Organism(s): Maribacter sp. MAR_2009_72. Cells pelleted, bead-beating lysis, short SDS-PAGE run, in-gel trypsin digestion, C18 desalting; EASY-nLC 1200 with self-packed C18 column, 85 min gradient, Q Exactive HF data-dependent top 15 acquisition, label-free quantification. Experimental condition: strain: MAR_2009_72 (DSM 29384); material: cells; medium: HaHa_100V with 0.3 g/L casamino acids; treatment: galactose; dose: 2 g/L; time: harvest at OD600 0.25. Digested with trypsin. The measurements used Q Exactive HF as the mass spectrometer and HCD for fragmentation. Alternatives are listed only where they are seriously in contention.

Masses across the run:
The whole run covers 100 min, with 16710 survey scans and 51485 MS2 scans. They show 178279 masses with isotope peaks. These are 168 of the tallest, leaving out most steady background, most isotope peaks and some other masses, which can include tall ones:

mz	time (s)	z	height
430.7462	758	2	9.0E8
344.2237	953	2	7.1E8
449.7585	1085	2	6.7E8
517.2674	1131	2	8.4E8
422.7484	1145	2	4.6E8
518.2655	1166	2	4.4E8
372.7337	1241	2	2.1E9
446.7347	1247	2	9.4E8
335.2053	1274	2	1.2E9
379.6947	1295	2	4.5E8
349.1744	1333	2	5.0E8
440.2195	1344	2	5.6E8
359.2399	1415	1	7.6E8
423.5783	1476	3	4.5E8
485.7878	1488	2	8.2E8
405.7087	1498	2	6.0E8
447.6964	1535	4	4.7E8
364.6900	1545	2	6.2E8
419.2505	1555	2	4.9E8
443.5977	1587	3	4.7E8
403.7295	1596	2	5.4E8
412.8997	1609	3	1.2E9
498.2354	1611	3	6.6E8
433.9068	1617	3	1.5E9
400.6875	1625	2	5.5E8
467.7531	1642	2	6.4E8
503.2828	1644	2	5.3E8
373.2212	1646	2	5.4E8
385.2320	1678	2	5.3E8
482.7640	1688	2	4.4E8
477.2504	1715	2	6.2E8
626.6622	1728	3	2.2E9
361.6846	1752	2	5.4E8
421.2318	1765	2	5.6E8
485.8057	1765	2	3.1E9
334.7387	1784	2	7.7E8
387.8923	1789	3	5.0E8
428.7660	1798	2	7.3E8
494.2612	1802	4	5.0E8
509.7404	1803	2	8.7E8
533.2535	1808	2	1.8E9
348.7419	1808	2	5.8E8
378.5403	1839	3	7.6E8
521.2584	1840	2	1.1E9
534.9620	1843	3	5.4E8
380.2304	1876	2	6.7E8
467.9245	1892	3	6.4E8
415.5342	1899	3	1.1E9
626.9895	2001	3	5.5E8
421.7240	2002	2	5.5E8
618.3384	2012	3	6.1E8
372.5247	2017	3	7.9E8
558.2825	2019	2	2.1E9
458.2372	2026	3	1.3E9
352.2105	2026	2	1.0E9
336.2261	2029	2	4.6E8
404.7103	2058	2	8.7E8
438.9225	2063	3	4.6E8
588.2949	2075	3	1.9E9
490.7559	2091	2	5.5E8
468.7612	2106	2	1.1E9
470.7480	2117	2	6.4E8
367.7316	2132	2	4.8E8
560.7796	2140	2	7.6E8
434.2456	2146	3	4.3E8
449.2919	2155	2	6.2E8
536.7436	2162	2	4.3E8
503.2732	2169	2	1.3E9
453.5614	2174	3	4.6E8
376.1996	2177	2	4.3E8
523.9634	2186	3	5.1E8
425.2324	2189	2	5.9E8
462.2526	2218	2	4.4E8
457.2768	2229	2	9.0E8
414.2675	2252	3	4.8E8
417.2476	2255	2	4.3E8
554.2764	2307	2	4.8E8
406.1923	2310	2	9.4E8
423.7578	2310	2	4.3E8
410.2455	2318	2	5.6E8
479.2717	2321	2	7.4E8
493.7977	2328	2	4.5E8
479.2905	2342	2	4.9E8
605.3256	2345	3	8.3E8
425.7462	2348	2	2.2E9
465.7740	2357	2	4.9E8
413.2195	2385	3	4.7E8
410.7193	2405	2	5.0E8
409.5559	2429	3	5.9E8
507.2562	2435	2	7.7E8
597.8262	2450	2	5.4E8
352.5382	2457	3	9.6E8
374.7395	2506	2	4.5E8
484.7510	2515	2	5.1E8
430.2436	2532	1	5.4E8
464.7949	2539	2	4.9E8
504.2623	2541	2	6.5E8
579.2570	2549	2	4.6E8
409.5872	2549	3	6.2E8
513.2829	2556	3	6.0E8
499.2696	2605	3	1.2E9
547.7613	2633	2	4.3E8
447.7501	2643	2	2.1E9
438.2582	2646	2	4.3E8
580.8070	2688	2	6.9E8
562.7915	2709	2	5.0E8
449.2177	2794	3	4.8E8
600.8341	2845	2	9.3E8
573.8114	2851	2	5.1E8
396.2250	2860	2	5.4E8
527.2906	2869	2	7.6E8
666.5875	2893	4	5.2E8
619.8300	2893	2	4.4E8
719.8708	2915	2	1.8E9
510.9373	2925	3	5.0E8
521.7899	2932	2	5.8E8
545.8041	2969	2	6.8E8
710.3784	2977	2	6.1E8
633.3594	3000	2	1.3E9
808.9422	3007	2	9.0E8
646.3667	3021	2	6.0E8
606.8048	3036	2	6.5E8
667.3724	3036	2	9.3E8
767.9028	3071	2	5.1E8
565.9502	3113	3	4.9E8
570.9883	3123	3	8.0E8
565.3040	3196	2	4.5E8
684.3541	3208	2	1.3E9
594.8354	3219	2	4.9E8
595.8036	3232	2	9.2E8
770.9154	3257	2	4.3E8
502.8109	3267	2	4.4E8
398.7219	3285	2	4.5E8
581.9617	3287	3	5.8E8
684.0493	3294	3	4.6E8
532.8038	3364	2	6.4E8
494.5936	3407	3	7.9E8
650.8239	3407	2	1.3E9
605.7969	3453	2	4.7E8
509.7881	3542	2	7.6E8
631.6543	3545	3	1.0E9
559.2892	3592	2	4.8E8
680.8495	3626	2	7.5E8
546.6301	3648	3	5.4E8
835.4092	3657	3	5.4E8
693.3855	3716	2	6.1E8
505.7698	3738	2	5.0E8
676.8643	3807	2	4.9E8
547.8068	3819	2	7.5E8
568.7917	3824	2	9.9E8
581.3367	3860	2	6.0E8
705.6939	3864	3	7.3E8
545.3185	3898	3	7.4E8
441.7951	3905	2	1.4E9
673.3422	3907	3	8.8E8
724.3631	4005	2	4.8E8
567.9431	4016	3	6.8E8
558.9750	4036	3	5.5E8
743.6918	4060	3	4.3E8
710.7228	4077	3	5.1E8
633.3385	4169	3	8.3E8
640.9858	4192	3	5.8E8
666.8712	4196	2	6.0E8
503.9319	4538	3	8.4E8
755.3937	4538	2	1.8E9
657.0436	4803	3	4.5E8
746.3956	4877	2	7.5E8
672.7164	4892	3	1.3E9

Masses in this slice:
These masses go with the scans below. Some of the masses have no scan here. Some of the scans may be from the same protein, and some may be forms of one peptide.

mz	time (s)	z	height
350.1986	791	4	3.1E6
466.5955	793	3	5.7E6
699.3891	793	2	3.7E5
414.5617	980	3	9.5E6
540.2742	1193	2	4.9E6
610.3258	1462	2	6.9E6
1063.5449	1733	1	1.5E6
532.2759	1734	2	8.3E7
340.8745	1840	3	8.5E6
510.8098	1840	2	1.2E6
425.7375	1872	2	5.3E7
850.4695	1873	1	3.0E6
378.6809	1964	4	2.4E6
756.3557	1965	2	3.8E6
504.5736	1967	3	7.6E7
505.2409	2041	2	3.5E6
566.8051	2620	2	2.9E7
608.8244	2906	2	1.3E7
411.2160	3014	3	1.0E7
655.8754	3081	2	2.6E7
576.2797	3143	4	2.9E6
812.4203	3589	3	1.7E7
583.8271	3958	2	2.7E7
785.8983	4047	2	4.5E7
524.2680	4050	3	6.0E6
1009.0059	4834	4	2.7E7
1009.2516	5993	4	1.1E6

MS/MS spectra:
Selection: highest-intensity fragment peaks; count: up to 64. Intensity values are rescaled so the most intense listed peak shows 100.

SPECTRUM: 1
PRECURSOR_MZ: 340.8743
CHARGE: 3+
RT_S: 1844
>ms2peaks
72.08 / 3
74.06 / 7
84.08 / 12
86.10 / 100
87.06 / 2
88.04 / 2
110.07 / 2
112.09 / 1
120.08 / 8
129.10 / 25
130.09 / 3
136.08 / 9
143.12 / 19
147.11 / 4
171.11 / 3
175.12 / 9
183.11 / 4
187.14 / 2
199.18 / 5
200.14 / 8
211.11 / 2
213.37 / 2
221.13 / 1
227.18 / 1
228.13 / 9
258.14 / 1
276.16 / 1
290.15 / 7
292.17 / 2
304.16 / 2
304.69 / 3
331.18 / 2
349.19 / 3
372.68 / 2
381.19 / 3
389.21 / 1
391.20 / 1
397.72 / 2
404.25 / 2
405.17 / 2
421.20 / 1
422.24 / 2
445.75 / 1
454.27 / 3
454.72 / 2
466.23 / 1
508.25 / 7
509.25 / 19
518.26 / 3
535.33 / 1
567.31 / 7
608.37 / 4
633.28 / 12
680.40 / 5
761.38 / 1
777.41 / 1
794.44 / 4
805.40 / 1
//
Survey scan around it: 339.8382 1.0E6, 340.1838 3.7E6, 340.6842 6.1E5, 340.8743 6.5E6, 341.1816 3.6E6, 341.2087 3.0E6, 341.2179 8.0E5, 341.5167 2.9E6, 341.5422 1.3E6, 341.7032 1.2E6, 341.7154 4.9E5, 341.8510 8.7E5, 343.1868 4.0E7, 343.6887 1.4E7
Candidate: LLNLYKEK (confident, 99%)
From: Trigger factor (SAMN05192545_2739, A0ABY0URQ9, Maribacter dokdonensis)
Peak annotations: {"y1(2+)": 74.06, "immonium K-NH3": 84.08, "immonium L/I": 86.10, "immonium N": 87.06, "y1-H2O": 129.10, "y1-NH3": 130.09, "immonium Y": 136.08, "y1": 147.11, "a2": 199.18, "internal LN-CO": 200.14, "b2": 227.18, "internal LN": 228.13, "y2-H2O": 258.14, "y2": 276.16, "internal YK": 292.17, "y6-NH3(2+)": 389.21, "internal NLY": 391.20, "y6(2+)": 397.72, "y3": 404.25, "y7-NH3(2+)": 445.75, "y7(2+)": 454.27, "y4": 567.31, "y5": 680.40, "y6-NH3": 777.41, "y6": 794.44}

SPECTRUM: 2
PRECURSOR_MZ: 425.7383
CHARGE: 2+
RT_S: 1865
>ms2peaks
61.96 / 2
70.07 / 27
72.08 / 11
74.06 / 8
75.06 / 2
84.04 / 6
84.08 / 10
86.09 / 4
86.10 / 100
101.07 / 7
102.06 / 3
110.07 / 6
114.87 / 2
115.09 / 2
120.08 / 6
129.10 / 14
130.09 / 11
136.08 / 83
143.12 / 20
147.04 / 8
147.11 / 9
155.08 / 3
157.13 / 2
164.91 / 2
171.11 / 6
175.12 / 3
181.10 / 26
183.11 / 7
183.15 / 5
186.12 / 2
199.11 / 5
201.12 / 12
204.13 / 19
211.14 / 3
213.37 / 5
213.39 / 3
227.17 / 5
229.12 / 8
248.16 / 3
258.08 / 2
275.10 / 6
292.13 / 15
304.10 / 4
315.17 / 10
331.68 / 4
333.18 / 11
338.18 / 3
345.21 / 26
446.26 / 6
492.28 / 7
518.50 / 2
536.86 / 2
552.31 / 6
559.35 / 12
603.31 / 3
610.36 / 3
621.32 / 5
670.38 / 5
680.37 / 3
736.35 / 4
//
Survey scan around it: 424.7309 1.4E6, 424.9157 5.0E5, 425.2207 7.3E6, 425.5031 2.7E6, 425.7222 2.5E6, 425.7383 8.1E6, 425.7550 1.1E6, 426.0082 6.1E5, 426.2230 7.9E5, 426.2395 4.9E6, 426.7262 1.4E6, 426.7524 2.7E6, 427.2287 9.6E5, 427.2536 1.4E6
Candidate: YQLIEGK (confident, 99%)
From: Trigger factor (SAMN05192545_2739, A0ABY0URQ9, Maribacter dokdonensis)
Peak annotations: {"immonium E-H2O": 84.04, "immonium K-NH3": 84.08, "immonium L/I": 86.10, "immonium Q": 101.07, "immonium E": 102.06, "y1-H2O": 129.10, "y1-NH3": 130.09, "immonium Y": 136.08, "y1": 147.11, "y2-H2O": 186.12, "y2": 204.13, "internal LI": 227.17, "b2-NH3": 275.10, "b2": 292.13, "y3-H2O": 315.17, "y3": 333.18, "y4": 446.26, "y5": 559.35, "y6-NH3": 670.38}
Likely interfering peptide: LDEFPTK [z=2] - b2 229.12, y2 248.16, y3 345.21, y4 492.28, y5 621.32, y6 736.35

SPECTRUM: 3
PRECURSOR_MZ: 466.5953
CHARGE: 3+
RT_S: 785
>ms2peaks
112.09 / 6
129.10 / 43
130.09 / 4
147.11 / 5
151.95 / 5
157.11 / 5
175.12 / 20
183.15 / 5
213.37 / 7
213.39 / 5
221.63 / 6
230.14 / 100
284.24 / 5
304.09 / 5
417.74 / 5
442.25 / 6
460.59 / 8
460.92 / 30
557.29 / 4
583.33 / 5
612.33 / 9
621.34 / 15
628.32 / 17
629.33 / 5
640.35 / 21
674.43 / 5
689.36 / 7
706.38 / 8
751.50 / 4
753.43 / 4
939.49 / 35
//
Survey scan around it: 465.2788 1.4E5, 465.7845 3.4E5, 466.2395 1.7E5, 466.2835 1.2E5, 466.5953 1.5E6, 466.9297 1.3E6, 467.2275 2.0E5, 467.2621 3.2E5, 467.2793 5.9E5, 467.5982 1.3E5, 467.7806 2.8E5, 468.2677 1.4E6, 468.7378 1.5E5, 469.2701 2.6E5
Candidate: RLQGQGIADQRR (confident, 99%)
From: Regulator of protease activity HflC, stomatin/prohibitin superfamily (SAMN05192540_1151, A0A1H4L0G1, Maribacter dokdonensis)
Peak annotations: {"immonium R-NH3": 112.09, "y1-H2O": 157.11, "y1": 175.12, "y3-NH3(2+)": 221.63, "y3(2+)": 230.14, "y3-NH3": 442.25, "precursor-H2O(3+)": 460.59, "precursor-NH3(3+)": 460.92, "b5": 583.33, "b11(2+)": 612.33, "y11(2+)": 621.34, "y5-NH3": 628.32, "b6": 640.35, "b7": 753.43, "b9": 939.49}

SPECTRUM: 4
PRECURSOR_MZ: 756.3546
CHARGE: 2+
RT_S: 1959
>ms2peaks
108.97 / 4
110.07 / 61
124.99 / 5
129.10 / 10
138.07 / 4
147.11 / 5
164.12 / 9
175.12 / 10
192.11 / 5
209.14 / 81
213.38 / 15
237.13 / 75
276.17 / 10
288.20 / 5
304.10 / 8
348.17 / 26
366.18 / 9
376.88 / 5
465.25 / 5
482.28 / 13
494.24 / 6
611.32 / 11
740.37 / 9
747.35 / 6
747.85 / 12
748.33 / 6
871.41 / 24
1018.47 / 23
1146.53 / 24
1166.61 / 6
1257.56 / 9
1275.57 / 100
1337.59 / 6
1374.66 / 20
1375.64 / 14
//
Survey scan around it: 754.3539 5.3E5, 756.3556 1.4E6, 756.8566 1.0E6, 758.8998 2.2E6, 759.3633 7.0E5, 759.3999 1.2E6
Candidate: HVEQFMEEGHLR (confident, 99%)
Peak annotations: {"immonium H": 110.07, "y1": 175.12, "a2": 209.14, "b2": 237.13, "y2": 288.20, "b3-H2O": 348.17, "b3": 366.18, "y4-NH3": 465.25, "y4": 482.28, "b4": 494.24, "y5": 611.32, "y6": 740.37, "precursor-H2O(2+)": 747.35, "precursor-NH3(2+)": 747.85, "y7": 871.41, "y8": 1018.47, "y9": 1146.53, "y10-H2O": 1257.56, "y10": 1275.57, "b11": 1337.59, "y11": 1374.66}

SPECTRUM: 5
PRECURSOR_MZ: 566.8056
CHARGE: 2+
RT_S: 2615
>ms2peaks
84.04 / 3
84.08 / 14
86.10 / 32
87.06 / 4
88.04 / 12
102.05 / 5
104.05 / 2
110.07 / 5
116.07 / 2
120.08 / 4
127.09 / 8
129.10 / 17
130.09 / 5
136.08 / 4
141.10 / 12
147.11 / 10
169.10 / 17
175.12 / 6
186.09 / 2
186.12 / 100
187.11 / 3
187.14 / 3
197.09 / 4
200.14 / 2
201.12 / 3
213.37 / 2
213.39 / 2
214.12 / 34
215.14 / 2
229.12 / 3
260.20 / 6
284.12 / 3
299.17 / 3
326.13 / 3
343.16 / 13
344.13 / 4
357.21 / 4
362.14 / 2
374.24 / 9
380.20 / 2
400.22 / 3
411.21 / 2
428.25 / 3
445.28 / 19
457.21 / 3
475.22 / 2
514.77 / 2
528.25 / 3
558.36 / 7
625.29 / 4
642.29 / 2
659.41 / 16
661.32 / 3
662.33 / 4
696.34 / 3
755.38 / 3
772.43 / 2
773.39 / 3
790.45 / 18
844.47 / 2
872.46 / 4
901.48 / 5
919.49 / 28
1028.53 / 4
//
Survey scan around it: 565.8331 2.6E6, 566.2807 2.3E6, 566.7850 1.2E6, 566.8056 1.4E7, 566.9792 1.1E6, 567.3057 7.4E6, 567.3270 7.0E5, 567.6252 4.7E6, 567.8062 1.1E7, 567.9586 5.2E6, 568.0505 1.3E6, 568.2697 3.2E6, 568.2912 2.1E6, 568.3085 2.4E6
Candidate: NVEMTIANIK (confident, 99%)
Peak annotations: {"immonium E-H2O": 84.04, "immonium K-NH3": 84.08, "immonium L/I": 86.10, "a1": 87.06, "immonium E": 102.05, "immonium M": 104.05, "y1-H2O": 129.10, "y1-NH3": 130.09, "y1": 147.11, "internal AN": 186.09, "a2": 186.12, "internal TI-CO": 187.14, "b2-NH3": 197.09, "internal VE-CO": 201.12, "b2": 214.12, "internal TI": 215.14, "internal VE": 229.12, "y2": 260.20, "internal IAN": 299.17, "b3-NH3": 326.13, "b3": 343.16, "internal EMT-H2O": 344.13, "y3-NH3": 357.21, "internal EMT": 362.14, "y3": 374.24, "internal TIAN": 400.22, "y4-NH3": 428.25, "y4": 445.28, "internal EMTI": 475.22, "y5": 558.36, "y6": 659.41, "y7": 790.45, "y8-H2O": 901.48, "y8": 919.49}

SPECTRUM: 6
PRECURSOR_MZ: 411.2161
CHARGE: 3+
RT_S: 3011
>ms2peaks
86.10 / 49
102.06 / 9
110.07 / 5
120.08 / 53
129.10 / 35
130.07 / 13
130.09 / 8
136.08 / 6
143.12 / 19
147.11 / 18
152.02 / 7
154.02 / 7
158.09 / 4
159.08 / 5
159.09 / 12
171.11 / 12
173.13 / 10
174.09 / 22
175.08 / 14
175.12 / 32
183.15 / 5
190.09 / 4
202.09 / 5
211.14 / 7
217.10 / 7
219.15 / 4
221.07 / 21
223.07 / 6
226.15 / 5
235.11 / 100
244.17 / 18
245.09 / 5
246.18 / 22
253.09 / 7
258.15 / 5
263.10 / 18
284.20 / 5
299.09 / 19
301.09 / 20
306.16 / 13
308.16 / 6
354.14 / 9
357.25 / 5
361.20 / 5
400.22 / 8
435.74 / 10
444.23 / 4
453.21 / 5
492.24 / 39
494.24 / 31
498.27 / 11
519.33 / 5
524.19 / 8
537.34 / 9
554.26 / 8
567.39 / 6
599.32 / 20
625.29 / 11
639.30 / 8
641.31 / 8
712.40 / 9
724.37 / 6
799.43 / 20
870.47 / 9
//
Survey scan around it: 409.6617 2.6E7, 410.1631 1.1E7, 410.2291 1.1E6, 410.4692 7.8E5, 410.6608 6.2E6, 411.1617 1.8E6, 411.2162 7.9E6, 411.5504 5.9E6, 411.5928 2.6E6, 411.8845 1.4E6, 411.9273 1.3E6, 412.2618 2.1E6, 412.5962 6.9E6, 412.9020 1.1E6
Candidate: DFVASLTHDVK (confident, 99%)
Peak annotations: {"immonium L/I": 86.10, "immonium H": 110.07, "immonium F": 120.08, "y1-H2O": 129.10, "y1-NH3": 130.09, "internal VA-CO": 143.12, "y1": 147.11, "internal AS": 159.08, "internal VA": 171.11, "a2": 235.11, "b2-H2O": 245.09, "y2": 246.18, "internal HD": 253.09, "b2": 263.10, "internal THD": 354.14, "y3": 361.20, "y7(2+)": 400.22, "y8(2+)": 435.74, "internal THDV": 453.21, "y4": 498.27, "y5": 599.32, "y6": 712.40, "y7": 799.43, "y8": 870.47}

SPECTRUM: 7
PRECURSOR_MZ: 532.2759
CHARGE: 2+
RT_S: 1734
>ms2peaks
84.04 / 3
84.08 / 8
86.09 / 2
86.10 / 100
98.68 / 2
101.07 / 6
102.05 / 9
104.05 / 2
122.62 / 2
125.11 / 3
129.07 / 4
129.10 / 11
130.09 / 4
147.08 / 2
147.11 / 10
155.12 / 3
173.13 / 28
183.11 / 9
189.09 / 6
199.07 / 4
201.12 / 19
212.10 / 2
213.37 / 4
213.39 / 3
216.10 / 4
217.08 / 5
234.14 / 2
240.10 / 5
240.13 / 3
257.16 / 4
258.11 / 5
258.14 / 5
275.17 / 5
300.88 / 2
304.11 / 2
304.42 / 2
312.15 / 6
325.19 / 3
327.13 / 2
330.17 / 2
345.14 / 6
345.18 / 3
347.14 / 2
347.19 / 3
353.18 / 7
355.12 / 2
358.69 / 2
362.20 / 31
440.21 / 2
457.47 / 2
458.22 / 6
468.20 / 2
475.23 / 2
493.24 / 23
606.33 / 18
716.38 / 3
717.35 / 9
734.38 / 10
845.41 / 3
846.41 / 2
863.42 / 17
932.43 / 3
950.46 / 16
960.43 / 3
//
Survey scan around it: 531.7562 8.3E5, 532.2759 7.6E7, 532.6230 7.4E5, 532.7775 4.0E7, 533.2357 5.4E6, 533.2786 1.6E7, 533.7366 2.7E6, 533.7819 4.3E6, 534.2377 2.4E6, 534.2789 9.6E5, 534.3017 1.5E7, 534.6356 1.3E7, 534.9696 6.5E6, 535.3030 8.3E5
Candidate: LSEQLMSQK (confident, 99%)
From: Trigger factor (SAMN05192545_2739, A0ABY0URQ9, Maribacter dokdonensis)
Peak annotations: {"immonium E-H2O": 84.04, "immonium K-NH3": 84.08, "immonium L/I": 86.10, "immonium Q": 101.07, "immonium E": 102.05, "immonium M": 104.05, "y1-H2O": 129.10, "y1-NH3": 130.09, "y1": 147.11, "a2": 173.13, "b2-H2O": 183.11, "internal SE-CO": 189.09, "internal SE-H2O": 199.07, "b2": 201.12, "internal SQ": 216.10, "internal SE": 217.08, "internal EQ-H2O": 240.10, "y2-H2O": 257.16, "internal EQ": 258.11, "y2-NH3": 258.14, "y2": 275.17, "b3-H2O": 312.15, "internal SEQ-H2O": 327.13, "b3": 330.17, "internal SEQ": 345.14, "y3-NH3": 345.18, "internal MSQ": 347.14, "y6-H2O(2+)": 358.69, "y3": 362.20, "b4-H2O": 440.21, "b4": 458.22, "y4-H2O": 475.23, "y4": 493.24, "y5": 606.33, "y6-H2O": 716.38, "y6-NH3": 717.35, "y6": 734.38, "y7-H2O": 845.41, "y7-NH3": 846.41, "y7": 863.42, "y8": 950.46}

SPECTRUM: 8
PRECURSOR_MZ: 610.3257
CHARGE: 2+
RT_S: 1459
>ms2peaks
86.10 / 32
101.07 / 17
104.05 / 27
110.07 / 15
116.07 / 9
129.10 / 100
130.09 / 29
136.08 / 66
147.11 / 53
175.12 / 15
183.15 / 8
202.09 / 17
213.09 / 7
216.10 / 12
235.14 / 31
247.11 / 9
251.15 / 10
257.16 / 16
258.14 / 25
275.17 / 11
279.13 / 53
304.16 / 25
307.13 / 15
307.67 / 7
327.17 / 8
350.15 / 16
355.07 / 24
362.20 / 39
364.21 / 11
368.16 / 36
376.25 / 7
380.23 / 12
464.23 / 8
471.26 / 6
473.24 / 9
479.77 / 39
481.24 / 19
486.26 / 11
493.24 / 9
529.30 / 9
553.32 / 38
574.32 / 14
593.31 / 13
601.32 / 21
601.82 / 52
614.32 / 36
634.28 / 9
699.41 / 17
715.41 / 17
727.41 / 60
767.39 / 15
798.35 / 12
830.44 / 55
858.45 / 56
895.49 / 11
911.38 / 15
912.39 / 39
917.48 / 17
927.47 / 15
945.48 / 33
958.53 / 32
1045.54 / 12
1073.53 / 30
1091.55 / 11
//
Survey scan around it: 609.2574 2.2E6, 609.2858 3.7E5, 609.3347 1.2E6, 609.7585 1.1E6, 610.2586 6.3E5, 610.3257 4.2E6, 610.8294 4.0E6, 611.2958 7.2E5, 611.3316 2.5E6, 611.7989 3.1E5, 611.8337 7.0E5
Against scan 7, the neutral mass is about 156.10 Da heavier. The peaks in common include that scan's y1, y2, y3 and y4. Moved by the same mass: that scan's b3 to 486.26 (b4 here), b4 to 614.32 (b5 here).
Candidate: RLSEQLMSQK (confident, 99%)
From: Trigger factor (SAMN05192545_2739, A0ABY0URQ9, Maribacter dokdonensis)
Peak annotations: {"immonium L/I": 86.10, "immonium Q": 101.07, "immonium M": 104.05, "y1-H2O": 129.10, "y1-NH3": 130.09, "y1": 147.11, "y2-H2O": 257.16, "y2-NH3": 258.14, "y2": 275.17, "b5(2+)": 307.67, "y3": 362.20, "b6(2+)": 364.21, "b8-H2O(2+)": 464.23, "b8(2+)": 473.24, "b4": 486.26, "y4": 493.24, "precursor-H2O(2+)": 601.32, "precursor-NH3(2+)": 601.82, "b5": 614.32, "a6": 699.41, "b6": 727.41, "b7": 858.45, "a8": 917.48, "b8-H2O": 927.47, "b8": 945.48, "y9-H2O": 1045.54, "b9": 1073.53}

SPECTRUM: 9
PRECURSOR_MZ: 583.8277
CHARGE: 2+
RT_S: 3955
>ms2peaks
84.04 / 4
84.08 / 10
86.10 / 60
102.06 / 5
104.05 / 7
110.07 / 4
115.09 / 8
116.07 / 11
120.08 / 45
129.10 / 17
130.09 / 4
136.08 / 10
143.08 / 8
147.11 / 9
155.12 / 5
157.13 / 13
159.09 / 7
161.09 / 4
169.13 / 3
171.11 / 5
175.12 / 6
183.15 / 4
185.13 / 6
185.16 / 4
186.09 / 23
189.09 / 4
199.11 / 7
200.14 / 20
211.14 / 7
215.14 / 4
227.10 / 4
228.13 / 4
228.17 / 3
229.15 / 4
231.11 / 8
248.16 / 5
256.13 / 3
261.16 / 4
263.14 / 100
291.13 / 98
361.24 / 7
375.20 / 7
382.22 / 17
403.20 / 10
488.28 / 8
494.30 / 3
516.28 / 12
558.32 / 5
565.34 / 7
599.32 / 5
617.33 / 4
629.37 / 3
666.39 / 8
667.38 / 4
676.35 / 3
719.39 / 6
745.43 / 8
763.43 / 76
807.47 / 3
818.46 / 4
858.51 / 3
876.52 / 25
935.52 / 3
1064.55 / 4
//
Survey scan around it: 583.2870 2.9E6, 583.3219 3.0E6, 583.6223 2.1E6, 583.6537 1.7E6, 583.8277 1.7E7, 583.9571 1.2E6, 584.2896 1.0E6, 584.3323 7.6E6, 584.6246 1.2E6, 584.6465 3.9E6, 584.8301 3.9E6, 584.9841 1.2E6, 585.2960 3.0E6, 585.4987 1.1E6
Candidate: FE[+14.0157]LPTGFLTK (fairly confident, 90%)
From: Trigger factor (SAMN05192545_2739, A0ABY0URQ9, Maribacter dokdonensis)
Peak annotations: {"immonium K-NH3": 84.08, "immonium L/I": 86.10, "immonium F": 120.08, "y1-H2O": 129.10, "y1-NH3": 130.09, "y1": 147.11, "internal PT-CO": 171.11, "internal LP-CO": 183.15, "internal PT": 199.11, "internal LP": 211.14, "internal LT": 215.14, "y2": 248.16, "internal PTG": 256.13, "a2": 263.14, "b2": 291.13, "y3": 361.24, "y7(2+)": 382.22, "internal PTGF": 403.20, "internal PTGFL": 516.28, "y5": 565.34, "internal PTGFLT": 617.33, "y7": 763.43, "y8-H2O": 858.51, "y8": 876.52}

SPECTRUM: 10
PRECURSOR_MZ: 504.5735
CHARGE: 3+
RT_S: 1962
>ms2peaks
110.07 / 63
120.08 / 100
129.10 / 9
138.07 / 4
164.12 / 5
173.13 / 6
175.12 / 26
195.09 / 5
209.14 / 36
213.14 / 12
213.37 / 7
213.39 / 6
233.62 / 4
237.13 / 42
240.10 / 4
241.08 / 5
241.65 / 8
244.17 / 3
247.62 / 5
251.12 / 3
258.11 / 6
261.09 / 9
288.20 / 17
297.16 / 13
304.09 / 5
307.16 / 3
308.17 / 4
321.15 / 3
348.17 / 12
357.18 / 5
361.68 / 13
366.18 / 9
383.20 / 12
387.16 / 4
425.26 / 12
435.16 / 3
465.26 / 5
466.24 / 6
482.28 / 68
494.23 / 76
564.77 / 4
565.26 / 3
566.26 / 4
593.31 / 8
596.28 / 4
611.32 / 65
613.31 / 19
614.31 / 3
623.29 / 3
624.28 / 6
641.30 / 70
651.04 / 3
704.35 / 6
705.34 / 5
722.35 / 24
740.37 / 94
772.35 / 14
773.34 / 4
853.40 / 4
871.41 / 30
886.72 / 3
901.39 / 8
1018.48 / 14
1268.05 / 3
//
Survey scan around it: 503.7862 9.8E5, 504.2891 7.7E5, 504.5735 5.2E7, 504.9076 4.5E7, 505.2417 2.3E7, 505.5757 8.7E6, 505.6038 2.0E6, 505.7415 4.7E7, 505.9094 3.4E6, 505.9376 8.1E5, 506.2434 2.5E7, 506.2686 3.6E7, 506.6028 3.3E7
Same neutral mass as scan 4, in a different charge state and at about the same time. Shared peaks include that scan's b4, y1, y2, y4, y5, y6, y7 and y8.
Candidate: HVEQFMEEGHLR (confident, 99%)
Peak annotations: {"immonium H": 110.07, "immonium F": 120.08, "y1": 175.12, "internal GH": 195.09, "a2": 209.14, "y3(2+)": 213.14, "b2": 237.13, "internal EQ-H2O": 240.10, "y4(2+)": 241.65, "b4(2+)": 247.62, "internal EQ": 258.11, "internal ME": 261.09, "y2": 288.20, "y5-H2O(2+)": 297.16, "internal GHL": 308.17, "b5(2+)": 321.15, "b3-H2O": 348.17, "internal VEQ": 357.18, "y6-H2O(2+)": 361.68, "b3": 366.18, "y3": 425.26, "y4-NH3": 465.26, "y4": 482.28, "b4": 494.23, "y9-H2O(2+)": 564.77, "y9-NH3(2+)": 565.26, "y5-H2O": 593.31, "y5": 611.32, "a5": 613.31, "b5-H2O": 623.29, "b5-NH3": 624.28, "b5": 641.30, "y6-H2O": 722.35, "y6": 740.37, "b6": 772.35, "y7-H2O": 853.40, "y7": 871.41, "b7": 901.39, "y8": 1018.48}

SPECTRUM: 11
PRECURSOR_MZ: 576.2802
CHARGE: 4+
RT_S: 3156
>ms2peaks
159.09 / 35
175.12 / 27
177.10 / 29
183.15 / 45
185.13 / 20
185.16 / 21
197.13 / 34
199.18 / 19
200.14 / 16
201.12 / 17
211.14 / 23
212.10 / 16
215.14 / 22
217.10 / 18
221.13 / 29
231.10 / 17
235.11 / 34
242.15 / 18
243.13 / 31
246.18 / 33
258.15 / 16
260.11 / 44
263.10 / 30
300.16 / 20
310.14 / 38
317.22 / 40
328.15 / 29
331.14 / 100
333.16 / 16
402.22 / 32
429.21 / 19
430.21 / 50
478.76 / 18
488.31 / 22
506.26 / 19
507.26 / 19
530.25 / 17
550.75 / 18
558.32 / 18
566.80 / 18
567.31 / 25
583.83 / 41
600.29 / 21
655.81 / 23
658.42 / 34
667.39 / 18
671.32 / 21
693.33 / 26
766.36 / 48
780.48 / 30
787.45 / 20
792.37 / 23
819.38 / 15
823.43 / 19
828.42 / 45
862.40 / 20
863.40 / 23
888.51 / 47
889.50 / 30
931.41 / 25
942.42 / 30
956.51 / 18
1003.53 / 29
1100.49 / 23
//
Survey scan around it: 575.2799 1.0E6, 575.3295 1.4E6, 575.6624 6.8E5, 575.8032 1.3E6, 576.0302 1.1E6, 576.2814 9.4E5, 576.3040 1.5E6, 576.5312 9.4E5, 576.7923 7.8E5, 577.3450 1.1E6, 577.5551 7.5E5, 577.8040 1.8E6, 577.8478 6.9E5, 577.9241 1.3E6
Candidate: IEEGELVGFQVSGHEFMHQK with an M+1 precursor (fairly confident, 90%)
Peak annotations: {"a2": 215.14, "b2": 243.13, "y2-NH3": 258.15, "y9(2+)": 550.75, "y10(2+)": 600.29, "y11-NH3(2+)": 655.81, "b6": 671.32, "y13(2+)": 766.36, "y6": 819.38, "y9": 1100.49}

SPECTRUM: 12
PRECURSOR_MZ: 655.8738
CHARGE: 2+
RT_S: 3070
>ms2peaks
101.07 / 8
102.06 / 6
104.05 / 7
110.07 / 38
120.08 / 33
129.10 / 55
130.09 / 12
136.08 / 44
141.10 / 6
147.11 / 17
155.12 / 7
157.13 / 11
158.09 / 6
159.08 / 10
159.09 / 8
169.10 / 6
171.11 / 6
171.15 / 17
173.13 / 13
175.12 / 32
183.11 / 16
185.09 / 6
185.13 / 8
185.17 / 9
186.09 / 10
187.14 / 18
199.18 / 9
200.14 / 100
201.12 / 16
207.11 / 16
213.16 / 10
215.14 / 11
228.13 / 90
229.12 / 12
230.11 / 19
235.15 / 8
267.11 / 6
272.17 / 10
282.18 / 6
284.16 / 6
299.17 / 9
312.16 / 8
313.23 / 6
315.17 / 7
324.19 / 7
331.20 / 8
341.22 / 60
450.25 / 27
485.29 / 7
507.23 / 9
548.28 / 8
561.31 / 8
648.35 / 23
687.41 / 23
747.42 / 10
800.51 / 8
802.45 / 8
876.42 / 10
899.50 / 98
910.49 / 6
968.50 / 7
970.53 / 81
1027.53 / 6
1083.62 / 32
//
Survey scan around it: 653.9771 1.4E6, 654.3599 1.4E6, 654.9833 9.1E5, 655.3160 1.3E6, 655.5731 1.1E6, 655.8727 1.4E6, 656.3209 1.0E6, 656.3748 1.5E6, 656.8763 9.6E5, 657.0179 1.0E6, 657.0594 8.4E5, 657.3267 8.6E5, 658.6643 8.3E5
Candidate: NLIAPDNTLAIR (fairly confident, 95%)
Peak annotations: {"internal AP-CO": 141.10, "internal IA-CO": 157.13, "y1-NH3": 158.09, "internal AP": 169.10, "y1": 175.12, "internal IA": 185.13, "internal TL-CO": 187.14, "a2": 200.14, "internal TL": 215.14, "b2": 228.13, "internal IAP": 282.18, "a3": 313.23, "b3-NH3": 324.19, "b3": 341.22, "y8(2+)": 450.25, "y6": 687.41, "y8": 899.50, "y9": 970.53, "y10": 1083.62}

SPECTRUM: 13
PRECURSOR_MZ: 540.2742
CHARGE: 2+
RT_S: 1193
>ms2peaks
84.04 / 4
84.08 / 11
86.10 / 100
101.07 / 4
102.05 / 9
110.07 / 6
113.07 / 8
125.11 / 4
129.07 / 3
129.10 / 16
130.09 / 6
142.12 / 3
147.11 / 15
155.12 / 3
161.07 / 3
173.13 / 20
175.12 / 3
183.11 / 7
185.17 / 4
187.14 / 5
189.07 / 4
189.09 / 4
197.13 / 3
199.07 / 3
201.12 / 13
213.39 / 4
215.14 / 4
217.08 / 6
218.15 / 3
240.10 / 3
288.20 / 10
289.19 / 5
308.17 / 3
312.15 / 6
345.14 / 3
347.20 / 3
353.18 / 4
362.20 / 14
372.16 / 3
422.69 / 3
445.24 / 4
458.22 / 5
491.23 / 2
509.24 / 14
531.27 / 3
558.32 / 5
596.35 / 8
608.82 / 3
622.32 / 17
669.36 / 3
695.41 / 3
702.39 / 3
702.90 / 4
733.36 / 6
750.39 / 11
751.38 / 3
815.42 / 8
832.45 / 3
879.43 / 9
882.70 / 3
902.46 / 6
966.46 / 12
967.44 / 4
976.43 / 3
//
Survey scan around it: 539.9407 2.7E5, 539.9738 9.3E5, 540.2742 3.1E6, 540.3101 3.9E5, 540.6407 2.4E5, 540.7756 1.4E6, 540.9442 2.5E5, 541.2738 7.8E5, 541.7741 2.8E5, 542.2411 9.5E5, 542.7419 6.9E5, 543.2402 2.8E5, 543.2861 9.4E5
Against scan 7, the neutral mass is about 16.00 Da heavier. Shared peaks include scan 7's b2, b4, y1 and y3. Shifted by that mass: that scan's y4 to 509.24, y5 to 622.32, y6 to 750.39, y7 to 879.43, y8 to 966.46.
Candidate: LSEQLM[+15.9949]SQK (confident, 99%)
From: Trigger factor (SAMN05192545_2739, A0ABY0URQ9, Maribacter dokdonensis)
Peak annotations: {"immonium E-H2O": 84.04, "immonium K-NH3": 84.08, "immonium L/I": 86.10, "immonium Q": 101.07, "immonium E": 102.05, "y1-H2O": 129.10, "y1-NH3": 130.09, "y1": 147.11, "a2": 173.13, "b2-H2O": 183.11, "internal SE-CO": 189.09, "internal SE-H2O": 199.07, "b2": 201.12, "internal SE": 217.08, "b3-H2O": 312.15, "internal SEQ": 345.14, "y3": 362.20, "y4-CH4SO": 445.24, "b4": 458.22, "y4-H2O": 491.23, "y4": 509.24, "precursor-H2O(2+)": 531.27, "y5-CH4SO": 558.32, "y5": 622.32, "y6-NH3": 733.36, "y6": 750.39, "y7-CH4SO": 815.42, "y7": 879.43, "y8-CH4SO": 902.46, "y8": 966.46}

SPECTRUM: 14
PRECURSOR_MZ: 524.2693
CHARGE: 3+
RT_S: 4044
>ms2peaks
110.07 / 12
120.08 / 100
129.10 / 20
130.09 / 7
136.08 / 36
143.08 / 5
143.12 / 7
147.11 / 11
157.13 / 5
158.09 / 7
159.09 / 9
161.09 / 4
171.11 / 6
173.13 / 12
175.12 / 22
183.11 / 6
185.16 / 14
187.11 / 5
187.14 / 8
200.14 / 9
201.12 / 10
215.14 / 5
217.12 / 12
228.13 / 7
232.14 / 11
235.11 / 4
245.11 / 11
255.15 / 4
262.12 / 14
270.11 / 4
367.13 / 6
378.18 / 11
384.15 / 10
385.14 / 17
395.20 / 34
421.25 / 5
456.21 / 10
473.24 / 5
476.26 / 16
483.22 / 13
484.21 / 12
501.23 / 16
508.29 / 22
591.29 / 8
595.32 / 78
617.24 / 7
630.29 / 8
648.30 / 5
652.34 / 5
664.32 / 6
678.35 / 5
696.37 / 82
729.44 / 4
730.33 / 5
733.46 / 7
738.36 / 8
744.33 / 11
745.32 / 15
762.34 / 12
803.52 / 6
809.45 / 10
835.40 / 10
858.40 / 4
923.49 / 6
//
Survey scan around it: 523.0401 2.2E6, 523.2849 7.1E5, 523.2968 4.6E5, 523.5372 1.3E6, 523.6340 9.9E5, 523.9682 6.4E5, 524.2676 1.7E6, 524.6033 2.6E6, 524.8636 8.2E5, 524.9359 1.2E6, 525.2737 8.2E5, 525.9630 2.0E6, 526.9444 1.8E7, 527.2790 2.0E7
Candidate: QGTDVFNITSLYGR (confident, 99%)
Peak annotations: {"immonium F": 120.08, "immonium Y": 136.08, "a2": 158.09, "internal SL-CO": 173.13, "y1": 175.12, "internal SL-H2O": 183.11, "internal IT-CO": 187.14, "internal NI-CO": 200.14, "internal SL": 201.12, "internal IT": 215.14, "internal NI": 228.13, "y2": 232.14, "internal FN": 262.12, "b3-NH3": 270.11, "y3-NH3": 378.18, "b4-H2O": 384.15, "b4-NH3": 385.14, "y3": 395.20, "a5": 473.24, "b5-H2O": 483.22, "b5-NH3": 484.21, "b5": 501.23, "y4": 508.29, "y5": 595.32, "b6-H2O": 630.29, "b6": 648.30, "y6": 696.37, "b7-H2O": 744.33, "b7-NH3": 745.32, "b7": 762.34, "y7": 809.45, "b8-NH3": 858.40, "y8": 923.49}

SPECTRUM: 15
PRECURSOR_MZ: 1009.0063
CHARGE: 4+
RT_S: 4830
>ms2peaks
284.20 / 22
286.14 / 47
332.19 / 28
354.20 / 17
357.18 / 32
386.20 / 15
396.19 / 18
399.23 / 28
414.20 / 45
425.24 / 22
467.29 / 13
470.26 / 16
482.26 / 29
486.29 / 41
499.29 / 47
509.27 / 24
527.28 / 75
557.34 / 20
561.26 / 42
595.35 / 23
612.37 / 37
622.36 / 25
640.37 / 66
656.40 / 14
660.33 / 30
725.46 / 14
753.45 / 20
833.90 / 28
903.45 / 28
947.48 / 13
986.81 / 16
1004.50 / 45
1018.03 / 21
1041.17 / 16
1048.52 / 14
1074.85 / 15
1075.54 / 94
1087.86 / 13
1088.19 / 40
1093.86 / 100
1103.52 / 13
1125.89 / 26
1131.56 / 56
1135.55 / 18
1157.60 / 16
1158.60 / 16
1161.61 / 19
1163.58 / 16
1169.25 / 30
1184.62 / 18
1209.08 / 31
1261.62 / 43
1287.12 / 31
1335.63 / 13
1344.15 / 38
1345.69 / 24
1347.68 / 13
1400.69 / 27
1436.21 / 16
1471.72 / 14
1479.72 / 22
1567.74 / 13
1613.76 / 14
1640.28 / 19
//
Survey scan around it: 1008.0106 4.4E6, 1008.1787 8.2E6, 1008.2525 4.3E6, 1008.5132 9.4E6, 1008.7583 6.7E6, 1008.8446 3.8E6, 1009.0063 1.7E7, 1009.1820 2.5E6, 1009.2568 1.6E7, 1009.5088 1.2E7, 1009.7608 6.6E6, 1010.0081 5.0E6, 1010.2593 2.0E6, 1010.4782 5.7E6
Candidate: AGIDGLLIGTYSALNGVFGNRFEGPNHWATGSVVGGDANK with an M+1 precursor (confident, 99%)
Peak annotations: {"internal GLL": 284.20, "internal GID": 286.14, "y3": 332.19, "b4": 357.18, "a5": 386.20, "b5-H2O": 396.19, "internal IDGL": 399.23, "b5": 414.20, "a6": 499.29, "b6-H2O": 509.27, "b6": 527.28, "y6": 561.26, "a7": 612.37, "b7-H2O": 622.36, "b7": 640.37, "y7": 660.33, "a8": 725.46, "b8": 753.45, "y17(2+)": 833.90, "y10": 903.45, "y29(3+)": 986.81, "y11": 1004.50, "y30(3+)": 1041.17, "y31(3+)": 1074.85, "y12": 1075.54, "y32(3+)": 1093.86, "y33(3+)": 1131.56, "y22(2+)": 1135.55, "b12": 1161.61, "y34(3+)": 1169.25, "y23(2+)": 1209.08, "y13": 1261.62, "y25(2+)": 1287.12, "y26-NH3(2+)": 1335.63, "y26(2+)": 1344.15, "y27(2+)": 1400.69, "y28(2+)": 1436.21, "y29(2+)": 1479.72, "y32(2+)": 1640.28}

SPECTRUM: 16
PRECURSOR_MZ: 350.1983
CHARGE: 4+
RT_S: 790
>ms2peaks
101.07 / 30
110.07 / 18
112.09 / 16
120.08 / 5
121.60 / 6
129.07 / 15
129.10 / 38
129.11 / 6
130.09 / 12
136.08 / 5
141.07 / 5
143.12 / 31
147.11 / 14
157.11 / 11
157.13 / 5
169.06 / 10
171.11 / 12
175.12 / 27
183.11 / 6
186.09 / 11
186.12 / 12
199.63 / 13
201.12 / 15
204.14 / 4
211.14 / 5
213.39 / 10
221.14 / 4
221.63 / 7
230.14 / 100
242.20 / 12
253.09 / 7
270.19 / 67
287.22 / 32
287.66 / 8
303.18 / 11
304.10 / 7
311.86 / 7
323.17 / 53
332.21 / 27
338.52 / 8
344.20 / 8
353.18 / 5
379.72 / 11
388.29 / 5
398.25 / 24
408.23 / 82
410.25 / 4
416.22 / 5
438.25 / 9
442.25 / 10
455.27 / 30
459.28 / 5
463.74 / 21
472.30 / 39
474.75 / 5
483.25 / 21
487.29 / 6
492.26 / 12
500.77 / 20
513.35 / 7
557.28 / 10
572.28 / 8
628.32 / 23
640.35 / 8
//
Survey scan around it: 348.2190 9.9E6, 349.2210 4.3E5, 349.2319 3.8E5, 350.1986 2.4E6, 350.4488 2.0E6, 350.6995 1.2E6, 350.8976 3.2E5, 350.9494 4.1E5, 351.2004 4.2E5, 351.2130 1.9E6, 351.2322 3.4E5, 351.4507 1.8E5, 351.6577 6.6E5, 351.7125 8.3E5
Same neutral mass as scan 3, at another charge and at about the same time. Shared peaks include scan 3's b6, y1 and y3(2+).
Candidate: RLQGQGIADQRR (confident, 99%)
From: Regulator of protease activity HflC, stomatin/prohibitin superfamily (SAMN05192540_1151, A0A1H4L0G1, Maribacter dokdonensis)
Peak annotations: {"immonium Q": 101.07, "immonium R-NH3": 112.09, "a1": 129.11, "internal GI-CO": 143.12, "y1-H2O": 157.11, "internal GI": 171.11, "y1": 175.12, "internal QG": 186.09, "b3(2+)": 199.63, "y3-NH3(2+)": 221.63, "y3(2+)": 230.14, "a2": 242.20, "b2": 270.19, "y4(2+)": 287.66, "y5(2+)": 323.17, "y6(2+)": 379.72, "b3": 398.25, "y7(2+)": 408.23, "b4-NH3": 438.25, "y3-NH3": 442.25, "b4": 455.27, "y3": 459.28, "y8-NH3(2+)": 463.74, "y9-NH3(2+)": 492.26, "y9(2+)": 500.77, "y4-NH3": 557.28, "y5-NH3": 628.32, "b6": 640.35}

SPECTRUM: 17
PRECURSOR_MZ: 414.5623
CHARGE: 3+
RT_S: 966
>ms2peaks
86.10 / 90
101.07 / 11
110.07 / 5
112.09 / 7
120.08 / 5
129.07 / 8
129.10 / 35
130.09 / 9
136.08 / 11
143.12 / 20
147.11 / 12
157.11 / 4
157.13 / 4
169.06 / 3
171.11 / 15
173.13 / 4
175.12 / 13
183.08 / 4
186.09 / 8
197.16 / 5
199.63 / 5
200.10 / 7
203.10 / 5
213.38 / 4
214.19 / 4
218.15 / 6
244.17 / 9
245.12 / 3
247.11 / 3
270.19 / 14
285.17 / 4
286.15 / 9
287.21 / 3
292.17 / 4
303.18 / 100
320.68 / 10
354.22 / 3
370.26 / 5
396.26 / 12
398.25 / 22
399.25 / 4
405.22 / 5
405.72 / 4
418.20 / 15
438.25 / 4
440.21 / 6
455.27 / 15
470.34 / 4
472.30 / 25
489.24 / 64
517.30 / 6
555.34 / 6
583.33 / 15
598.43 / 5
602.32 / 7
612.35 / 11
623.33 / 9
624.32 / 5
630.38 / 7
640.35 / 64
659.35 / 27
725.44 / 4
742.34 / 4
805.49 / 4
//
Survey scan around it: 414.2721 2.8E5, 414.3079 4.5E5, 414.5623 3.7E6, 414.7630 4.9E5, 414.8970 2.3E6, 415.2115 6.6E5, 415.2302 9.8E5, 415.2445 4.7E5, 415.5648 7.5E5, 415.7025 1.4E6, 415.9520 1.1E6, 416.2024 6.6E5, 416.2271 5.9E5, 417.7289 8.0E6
Against scan 3, the neutral mass is about 156.10 Da lighter. The peaks in common include scan 3's b5, b6 and y1.
Candidate: RLQGQGIADQR (confident, 99%)
From: Regulator of protease activity HflC, stomatin/prohibitin superfamily (SAMN05192540_1151, A0A1H4L0G1, Maribacter dokdonensis)
Peak annotations: {"immonium L/I": 86.10, "immonium Q": 101.07, "immonium R-NH3": 112.09, "internal GI-CO": 143.12, "y1-H2O": 157.11, "internal GI": 171.11, "y1": 175.12, "internal QG": 186.09, "b3(2+)": 199.63, "y4(2+)": 245.12, "b2": 270.19, "y2-H2O": 285.17, "y2-NH3": 286.15, "b5(2+)": 292.17, "y2": 303.18, "b6(2+)": 320.68, "a3": 370.26, "b3": 398.25, "y3": 418.20, "b4-NH3": 438.25, "b4": 455.27, "y4": 489.24, "a5": 555.34, "b5": 583.33, "y5": 602.32, "a6": 612.35, "b6-NH3": 623.33, "b6": 640.35, "y6": 659.35}

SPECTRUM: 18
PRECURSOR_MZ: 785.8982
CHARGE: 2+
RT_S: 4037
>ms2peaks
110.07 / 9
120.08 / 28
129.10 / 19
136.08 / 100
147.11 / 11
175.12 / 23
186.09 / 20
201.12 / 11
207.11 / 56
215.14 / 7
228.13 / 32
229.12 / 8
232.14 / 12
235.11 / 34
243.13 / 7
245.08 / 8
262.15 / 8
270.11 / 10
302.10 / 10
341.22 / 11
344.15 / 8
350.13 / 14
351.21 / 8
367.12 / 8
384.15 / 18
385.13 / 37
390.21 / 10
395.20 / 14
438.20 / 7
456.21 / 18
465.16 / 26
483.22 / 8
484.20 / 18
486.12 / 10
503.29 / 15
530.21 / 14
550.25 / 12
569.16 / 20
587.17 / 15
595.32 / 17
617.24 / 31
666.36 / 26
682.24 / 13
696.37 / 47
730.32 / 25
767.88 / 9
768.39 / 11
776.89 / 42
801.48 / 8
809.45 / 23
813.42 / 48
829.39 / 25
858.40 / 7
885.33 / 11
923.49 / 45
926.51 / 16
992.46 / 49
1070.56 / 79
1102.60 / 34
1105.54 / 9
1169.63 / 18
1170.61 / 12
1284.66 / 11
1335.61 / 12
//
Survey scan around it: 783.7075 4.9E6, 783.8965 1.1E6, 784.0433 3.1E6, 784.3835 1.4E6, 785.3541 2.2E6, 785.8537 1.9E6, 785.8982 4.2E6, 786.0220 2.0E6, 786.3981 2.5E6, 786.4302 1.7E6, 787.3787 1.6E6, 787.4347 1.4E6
Same neutral mass as scan 14, at another charge and at about the same time. Recurring here: scan 14's y1, y2, y3, y5, y6, y7 and y8.
Candidate: QGTDVFNITSLYGR (confident, 99%)
Peak annotations: {"immonium F": 120.08, "immonium Y": 136.08, "y1": 175.12, "b2": 186.09, "internal SL": 201.12, "internal IT": 215.14, "internal NI": 228.13, "y2": 232.14, "b3-NH3": 270.11, "b4-H2O": 384.15, "b4-NH3": 385.13, "y3": 395.20, "b5-H2O": 483.22, "b5-NH3": 484.20, "y5": 595.32, "y6": 696.37, "precursor-H2O(2+)": 776.89, "y7": 809.45, "b8-NH3": 858.40, "y8": 923.49, "y9": 1070.56, "y10": 1169.63, "y11": 1284.66}

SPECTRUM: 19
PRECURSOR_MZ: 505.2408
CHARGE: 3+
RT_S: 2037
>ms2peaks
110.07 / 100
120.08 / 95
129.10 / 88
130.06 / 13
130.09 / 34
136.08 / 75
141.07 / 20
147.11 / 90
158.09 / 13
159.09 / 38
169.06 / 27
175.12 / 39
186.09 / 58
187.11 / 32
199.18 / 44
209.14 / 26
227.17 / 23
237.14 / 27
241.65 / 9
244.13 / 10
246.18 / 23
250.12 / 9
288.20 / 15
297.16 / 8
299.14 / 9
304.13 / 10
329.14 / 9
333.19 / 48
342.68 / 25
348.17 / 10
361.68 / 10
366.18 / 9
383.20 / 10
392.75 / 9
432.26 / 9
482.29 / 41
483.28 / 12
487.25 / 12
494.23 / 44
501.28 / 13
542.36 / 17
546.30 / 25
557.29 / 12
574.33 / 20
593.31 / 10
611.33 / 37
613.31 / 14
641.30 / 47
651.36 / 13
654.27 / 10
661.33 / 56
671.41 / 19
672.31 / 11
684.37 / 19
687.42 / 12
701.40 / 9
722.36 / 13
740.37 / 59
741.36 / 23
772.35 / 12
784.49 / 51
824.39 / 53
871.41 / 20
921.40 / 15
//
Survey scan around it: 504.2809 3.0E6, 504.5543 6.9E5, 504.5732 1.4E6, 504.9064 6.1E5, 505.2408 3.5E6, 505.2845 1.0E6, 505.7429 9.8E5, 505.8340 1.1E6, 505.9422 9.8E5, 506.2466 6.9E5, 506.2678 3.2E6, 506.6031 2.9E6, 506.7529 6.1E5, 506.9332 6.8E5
Candidate: HVEQFMEEGHLR with an M+2 precursor (confident, 99%)
Peak annotations: {"immonium H": 110.07, "immonium F": 120.08, "y1-NH3": 158.09, "y1": 175.12, "a2": 209.14, "b2": 237.14, "y4(2+)": 241.65, "y2": 288.20, "y5-H2O(2+)": 297.16, "b3-H2O": 348.17, "y6-H2O(2+)": 361.68, "b3": 366.18, "y4": 482.29, "b4": 494.23, "y5": 611.33, "a5": 613.31, "b5": 641.30, "y6-H2O": 722.36, "y6": 740.37, "b6": 772.35, "y7": 871.41}

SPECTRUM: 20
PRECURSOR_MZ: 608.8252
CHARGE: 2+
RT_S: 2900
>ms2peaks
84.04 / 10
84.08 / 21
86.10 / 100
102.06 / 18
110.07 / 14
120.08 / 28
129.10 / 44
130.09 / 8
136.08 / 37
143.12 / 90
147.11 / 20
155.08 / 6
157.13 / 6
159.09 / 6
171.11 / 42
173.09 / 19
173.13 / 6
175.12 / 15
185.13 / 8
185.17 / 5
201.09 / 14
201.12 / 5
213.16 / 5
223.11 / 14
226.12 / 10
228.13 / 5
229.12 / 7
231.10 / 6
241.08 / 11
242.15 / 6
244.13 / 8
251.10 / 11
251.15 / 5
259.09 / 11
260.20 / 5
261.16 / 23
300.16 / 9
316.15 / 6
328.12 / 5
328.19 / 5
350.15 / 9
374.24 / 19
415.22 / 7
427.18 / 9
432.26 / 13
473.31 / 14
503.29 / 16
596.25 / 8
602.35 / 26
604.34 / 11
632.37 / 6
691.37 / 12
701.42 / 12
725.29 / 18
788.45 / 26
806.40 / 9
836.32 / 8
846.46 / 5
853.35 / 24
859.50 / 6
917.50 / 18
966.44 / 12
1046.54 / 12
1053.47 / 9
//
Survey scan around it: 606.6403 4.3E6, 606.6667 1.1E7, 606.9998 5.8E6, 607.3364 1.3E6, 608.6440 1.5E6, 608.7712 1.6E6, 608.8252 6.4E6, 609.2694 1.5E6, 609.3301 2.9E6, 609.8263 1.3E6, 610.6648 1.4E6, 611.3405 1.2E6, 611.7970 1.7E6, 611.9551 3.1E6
Candidate: GLEESVEVLNK (confident, 99%)
From: Regulator of protease activity HflC, stomatin/prohibitin superfamily (SAMN05192540_1151, A0A1H4L0G1, Maribacter dokdonensis)
Peak annotations: {"immonium E-H2O": 84.04, "immonium K-NH3": 84.08, "immonium L/I": 86.10, "immonium E": 102.06, "y1-H2O": 129.10, "y1-NH3": 130.09, "a2": 143.12, "y1": 147.11, "b2": 171.11, "internal VL-CO": 185.17, "internal VE-CO": 201.12, "internal VL": 213.16, "internal LN": 228.13, "internal VE": 229.12, "internal EE-CO": 231.10, "internal EE-H2O": 241.08, "y2-NH3": 244.13, "internal EE": 259.09, "y2": 261.16, "b3": 300.16, "internal ESV": 316.15, "internal VEV": 328.19, "y3": 374.24, "internal SVEV": 415.22, "y4": 473.31, "y5": 602.35, "y6": 701.42, "y7": 788.45, "y8": 917.50, "y9": 1046.54}
Likely interfering peptide: AELDKVSAGFDSTASGLR [z=3] - y1 175.12, b2 201.09, y4 432.26, y5 503.29, y6 604.34, y7 691.37, y8 806.40

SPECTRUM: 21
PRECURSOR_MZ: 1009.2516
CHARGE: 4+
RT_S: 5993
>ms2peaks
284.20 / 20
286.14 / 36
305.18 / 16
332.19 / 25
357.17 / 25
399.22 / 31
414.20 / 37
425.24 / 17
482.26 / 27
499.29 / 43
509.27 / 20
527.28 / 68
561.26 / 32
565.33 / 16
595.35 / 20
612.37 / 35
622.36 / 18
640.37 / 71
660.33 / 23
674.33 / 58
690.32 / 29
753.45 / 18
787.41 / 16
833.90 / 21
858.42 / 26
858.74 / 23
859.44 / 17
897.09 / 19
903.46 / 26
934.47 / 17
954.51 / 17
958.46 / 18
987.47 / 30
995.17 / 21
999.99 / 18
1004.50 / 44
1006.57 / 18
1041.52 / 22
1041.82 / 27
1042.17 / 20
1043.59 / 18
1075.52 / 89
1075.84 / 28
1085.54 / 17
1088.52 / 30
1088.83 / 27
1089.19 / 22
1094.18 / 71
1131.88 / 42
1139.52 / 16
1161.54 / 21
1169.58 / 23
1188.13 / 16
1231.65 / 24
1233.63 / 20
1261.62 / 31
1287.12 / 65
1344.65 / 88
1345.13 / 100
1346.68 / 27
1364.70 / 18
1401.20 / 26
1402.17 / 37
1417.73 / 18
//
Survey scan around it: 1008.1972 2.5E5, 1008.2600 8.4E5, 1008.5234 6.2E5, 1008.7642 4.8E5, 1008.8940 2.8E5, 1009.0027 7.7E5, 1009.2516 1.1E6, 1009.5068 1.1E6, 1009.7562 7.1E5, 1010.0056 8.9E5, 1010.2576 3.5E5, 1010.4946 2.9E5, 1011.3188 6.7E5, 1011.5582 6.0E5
Candidate: AGIDGLLIGTYSALN[+0.9840]GVFGNRFEGPNHWATGSVVGGDANK with an M+1 precursor (fairly confident, 85%)
Peak annotations: {"internal GLL": 284.20, "internal GID": 286.14, "y3": 332.19, "b4": 357.17, "internal IDGL": 399.22, "b5": 414.20, "a6": 499.29, "b6-H2O": 509.27, "b6": 527.28, "y6": 561.26, "a7": 612.37, "b7-H2O": 622.36, "b7": 640.37, "y7": 660.33, "b8": 753.45, "y17(2+)": 833.90, "y25(3+)": 858.42, "y10": 903.46, "y27(3+)": 934.47, "y11-NH3": 987.47, "y11": 1004.50, "y12": 1075.52, "y32(3+)": 1094.18, "y33(3+)": 1131.88, "y34(3+)": 1169.58, "y13": 1261.62, "y25(2+)": 1287.12, "y26(2+)": 1344.65}

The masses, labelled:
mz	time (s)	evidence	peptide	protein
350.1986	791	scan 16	RLQGQGIADQRR	Regulator of protease activity HflC, stomatin/prohibitin superfamily (A0A1H4L0G1)
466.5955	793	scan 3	RLQGQGIADQRR	Regulator of protease activity HflC, stomatin/prohibitin superfamily (A0A1H4L0G1)
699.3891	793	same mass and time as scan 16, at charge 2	RLQGQGIADQRR	Regulator of protease activity HflC, stomatin/prohibitin superfamily (A0A1H4L0G1)
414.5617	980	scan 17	RLQGQGIADQR	Regulator of protease activity HflC, stomatin/prohibitin superfamily (A0A1H4L0G1)
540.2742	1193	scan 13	LSEQLM[+15.9949]SQK	Trigger factor (A0ABY0URQ9)
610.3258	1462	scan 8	RLSEQLMSQK	Trigger factor (A0ABY0URQ9)
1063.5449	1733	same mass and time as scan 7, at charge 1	LSEQLMSQK	Trigger factor (A0ABY0URQ9)
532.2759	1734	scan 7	LSEQLMSQK	Trigger factor (A0ABY0URQ9)
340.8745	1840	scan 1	LLNLYKEK	Trigger factor (A0ABY0URQ9)
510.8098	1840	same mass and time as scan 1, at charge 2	LLNLYKEK	Trigger factor (A0ABY0URQ9)
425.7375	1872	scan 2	YQLIEGK	Trigger factor (A0ABY0URQ9)
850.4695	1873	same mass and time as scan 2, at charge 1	YQLIEGK	Trigger factor (A0ABY0URQ9)
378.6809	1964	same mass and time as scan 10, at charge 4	HVEQFMEEGHLR	-
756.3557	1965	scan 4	HVEQFMEEGHLR	-
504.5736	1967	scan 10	HVEQFMEEGHLR	-
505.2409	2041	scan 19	HVEQFMEEGHLR with an M+2 precursor	-
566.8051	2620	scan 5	NVEMTIANIK	-
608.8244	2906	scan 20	GLEESVEVLNK	Regulator of protease activity HflC, stomatin/prohibitin superfamily (A0A1H4L0G1)
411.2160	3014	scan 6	DFVASLTHDVK	-
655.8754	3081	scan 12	NLIAPDNTLAIR	-
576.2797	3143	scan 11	IEEGELVGFQVSGHEFMHQK with an M+1 precursor	-
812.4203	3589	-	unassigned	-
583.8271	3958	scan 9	FE[+14.0157]LPTGFLTK	Trigger factor (A0ABY0URQ9)
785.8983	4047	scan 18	QGTDVFNITSLYGR	-
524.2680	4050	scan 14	QGTDVFNITSLYGR	-
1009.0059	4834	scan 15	AGIDGLLIGTYSALNGVFGNRFEGPNHWATGSVVGGDANK with an M+1 precursor	-
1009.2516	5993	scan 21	AGIDGLLIGTYSALN[+0.9840]GVFGNRFEGPNHWATGSVVGGDANK with an M+1 precursor	-

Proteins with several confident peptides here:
- Scans 1, 2, 7, 8, 9 and 13: 5 peptides of Trigger factor (SAMN05192545_2739, A0ABY0URQ9, Maribacter dokdonensis). These scans cover residues 306-315, 343-349 and 404-421 of its 440 residues.
- Scans 3, 16, 17 and 20: 3 peptides of Regulator of protease activity HflC, stomatin/prohibitin superfamily (SAMN05192540_1151, A0A1H4L0G1, Maribacter dokdonensis). These scans cover residues 210-221 and 226-236 of its 309 residues.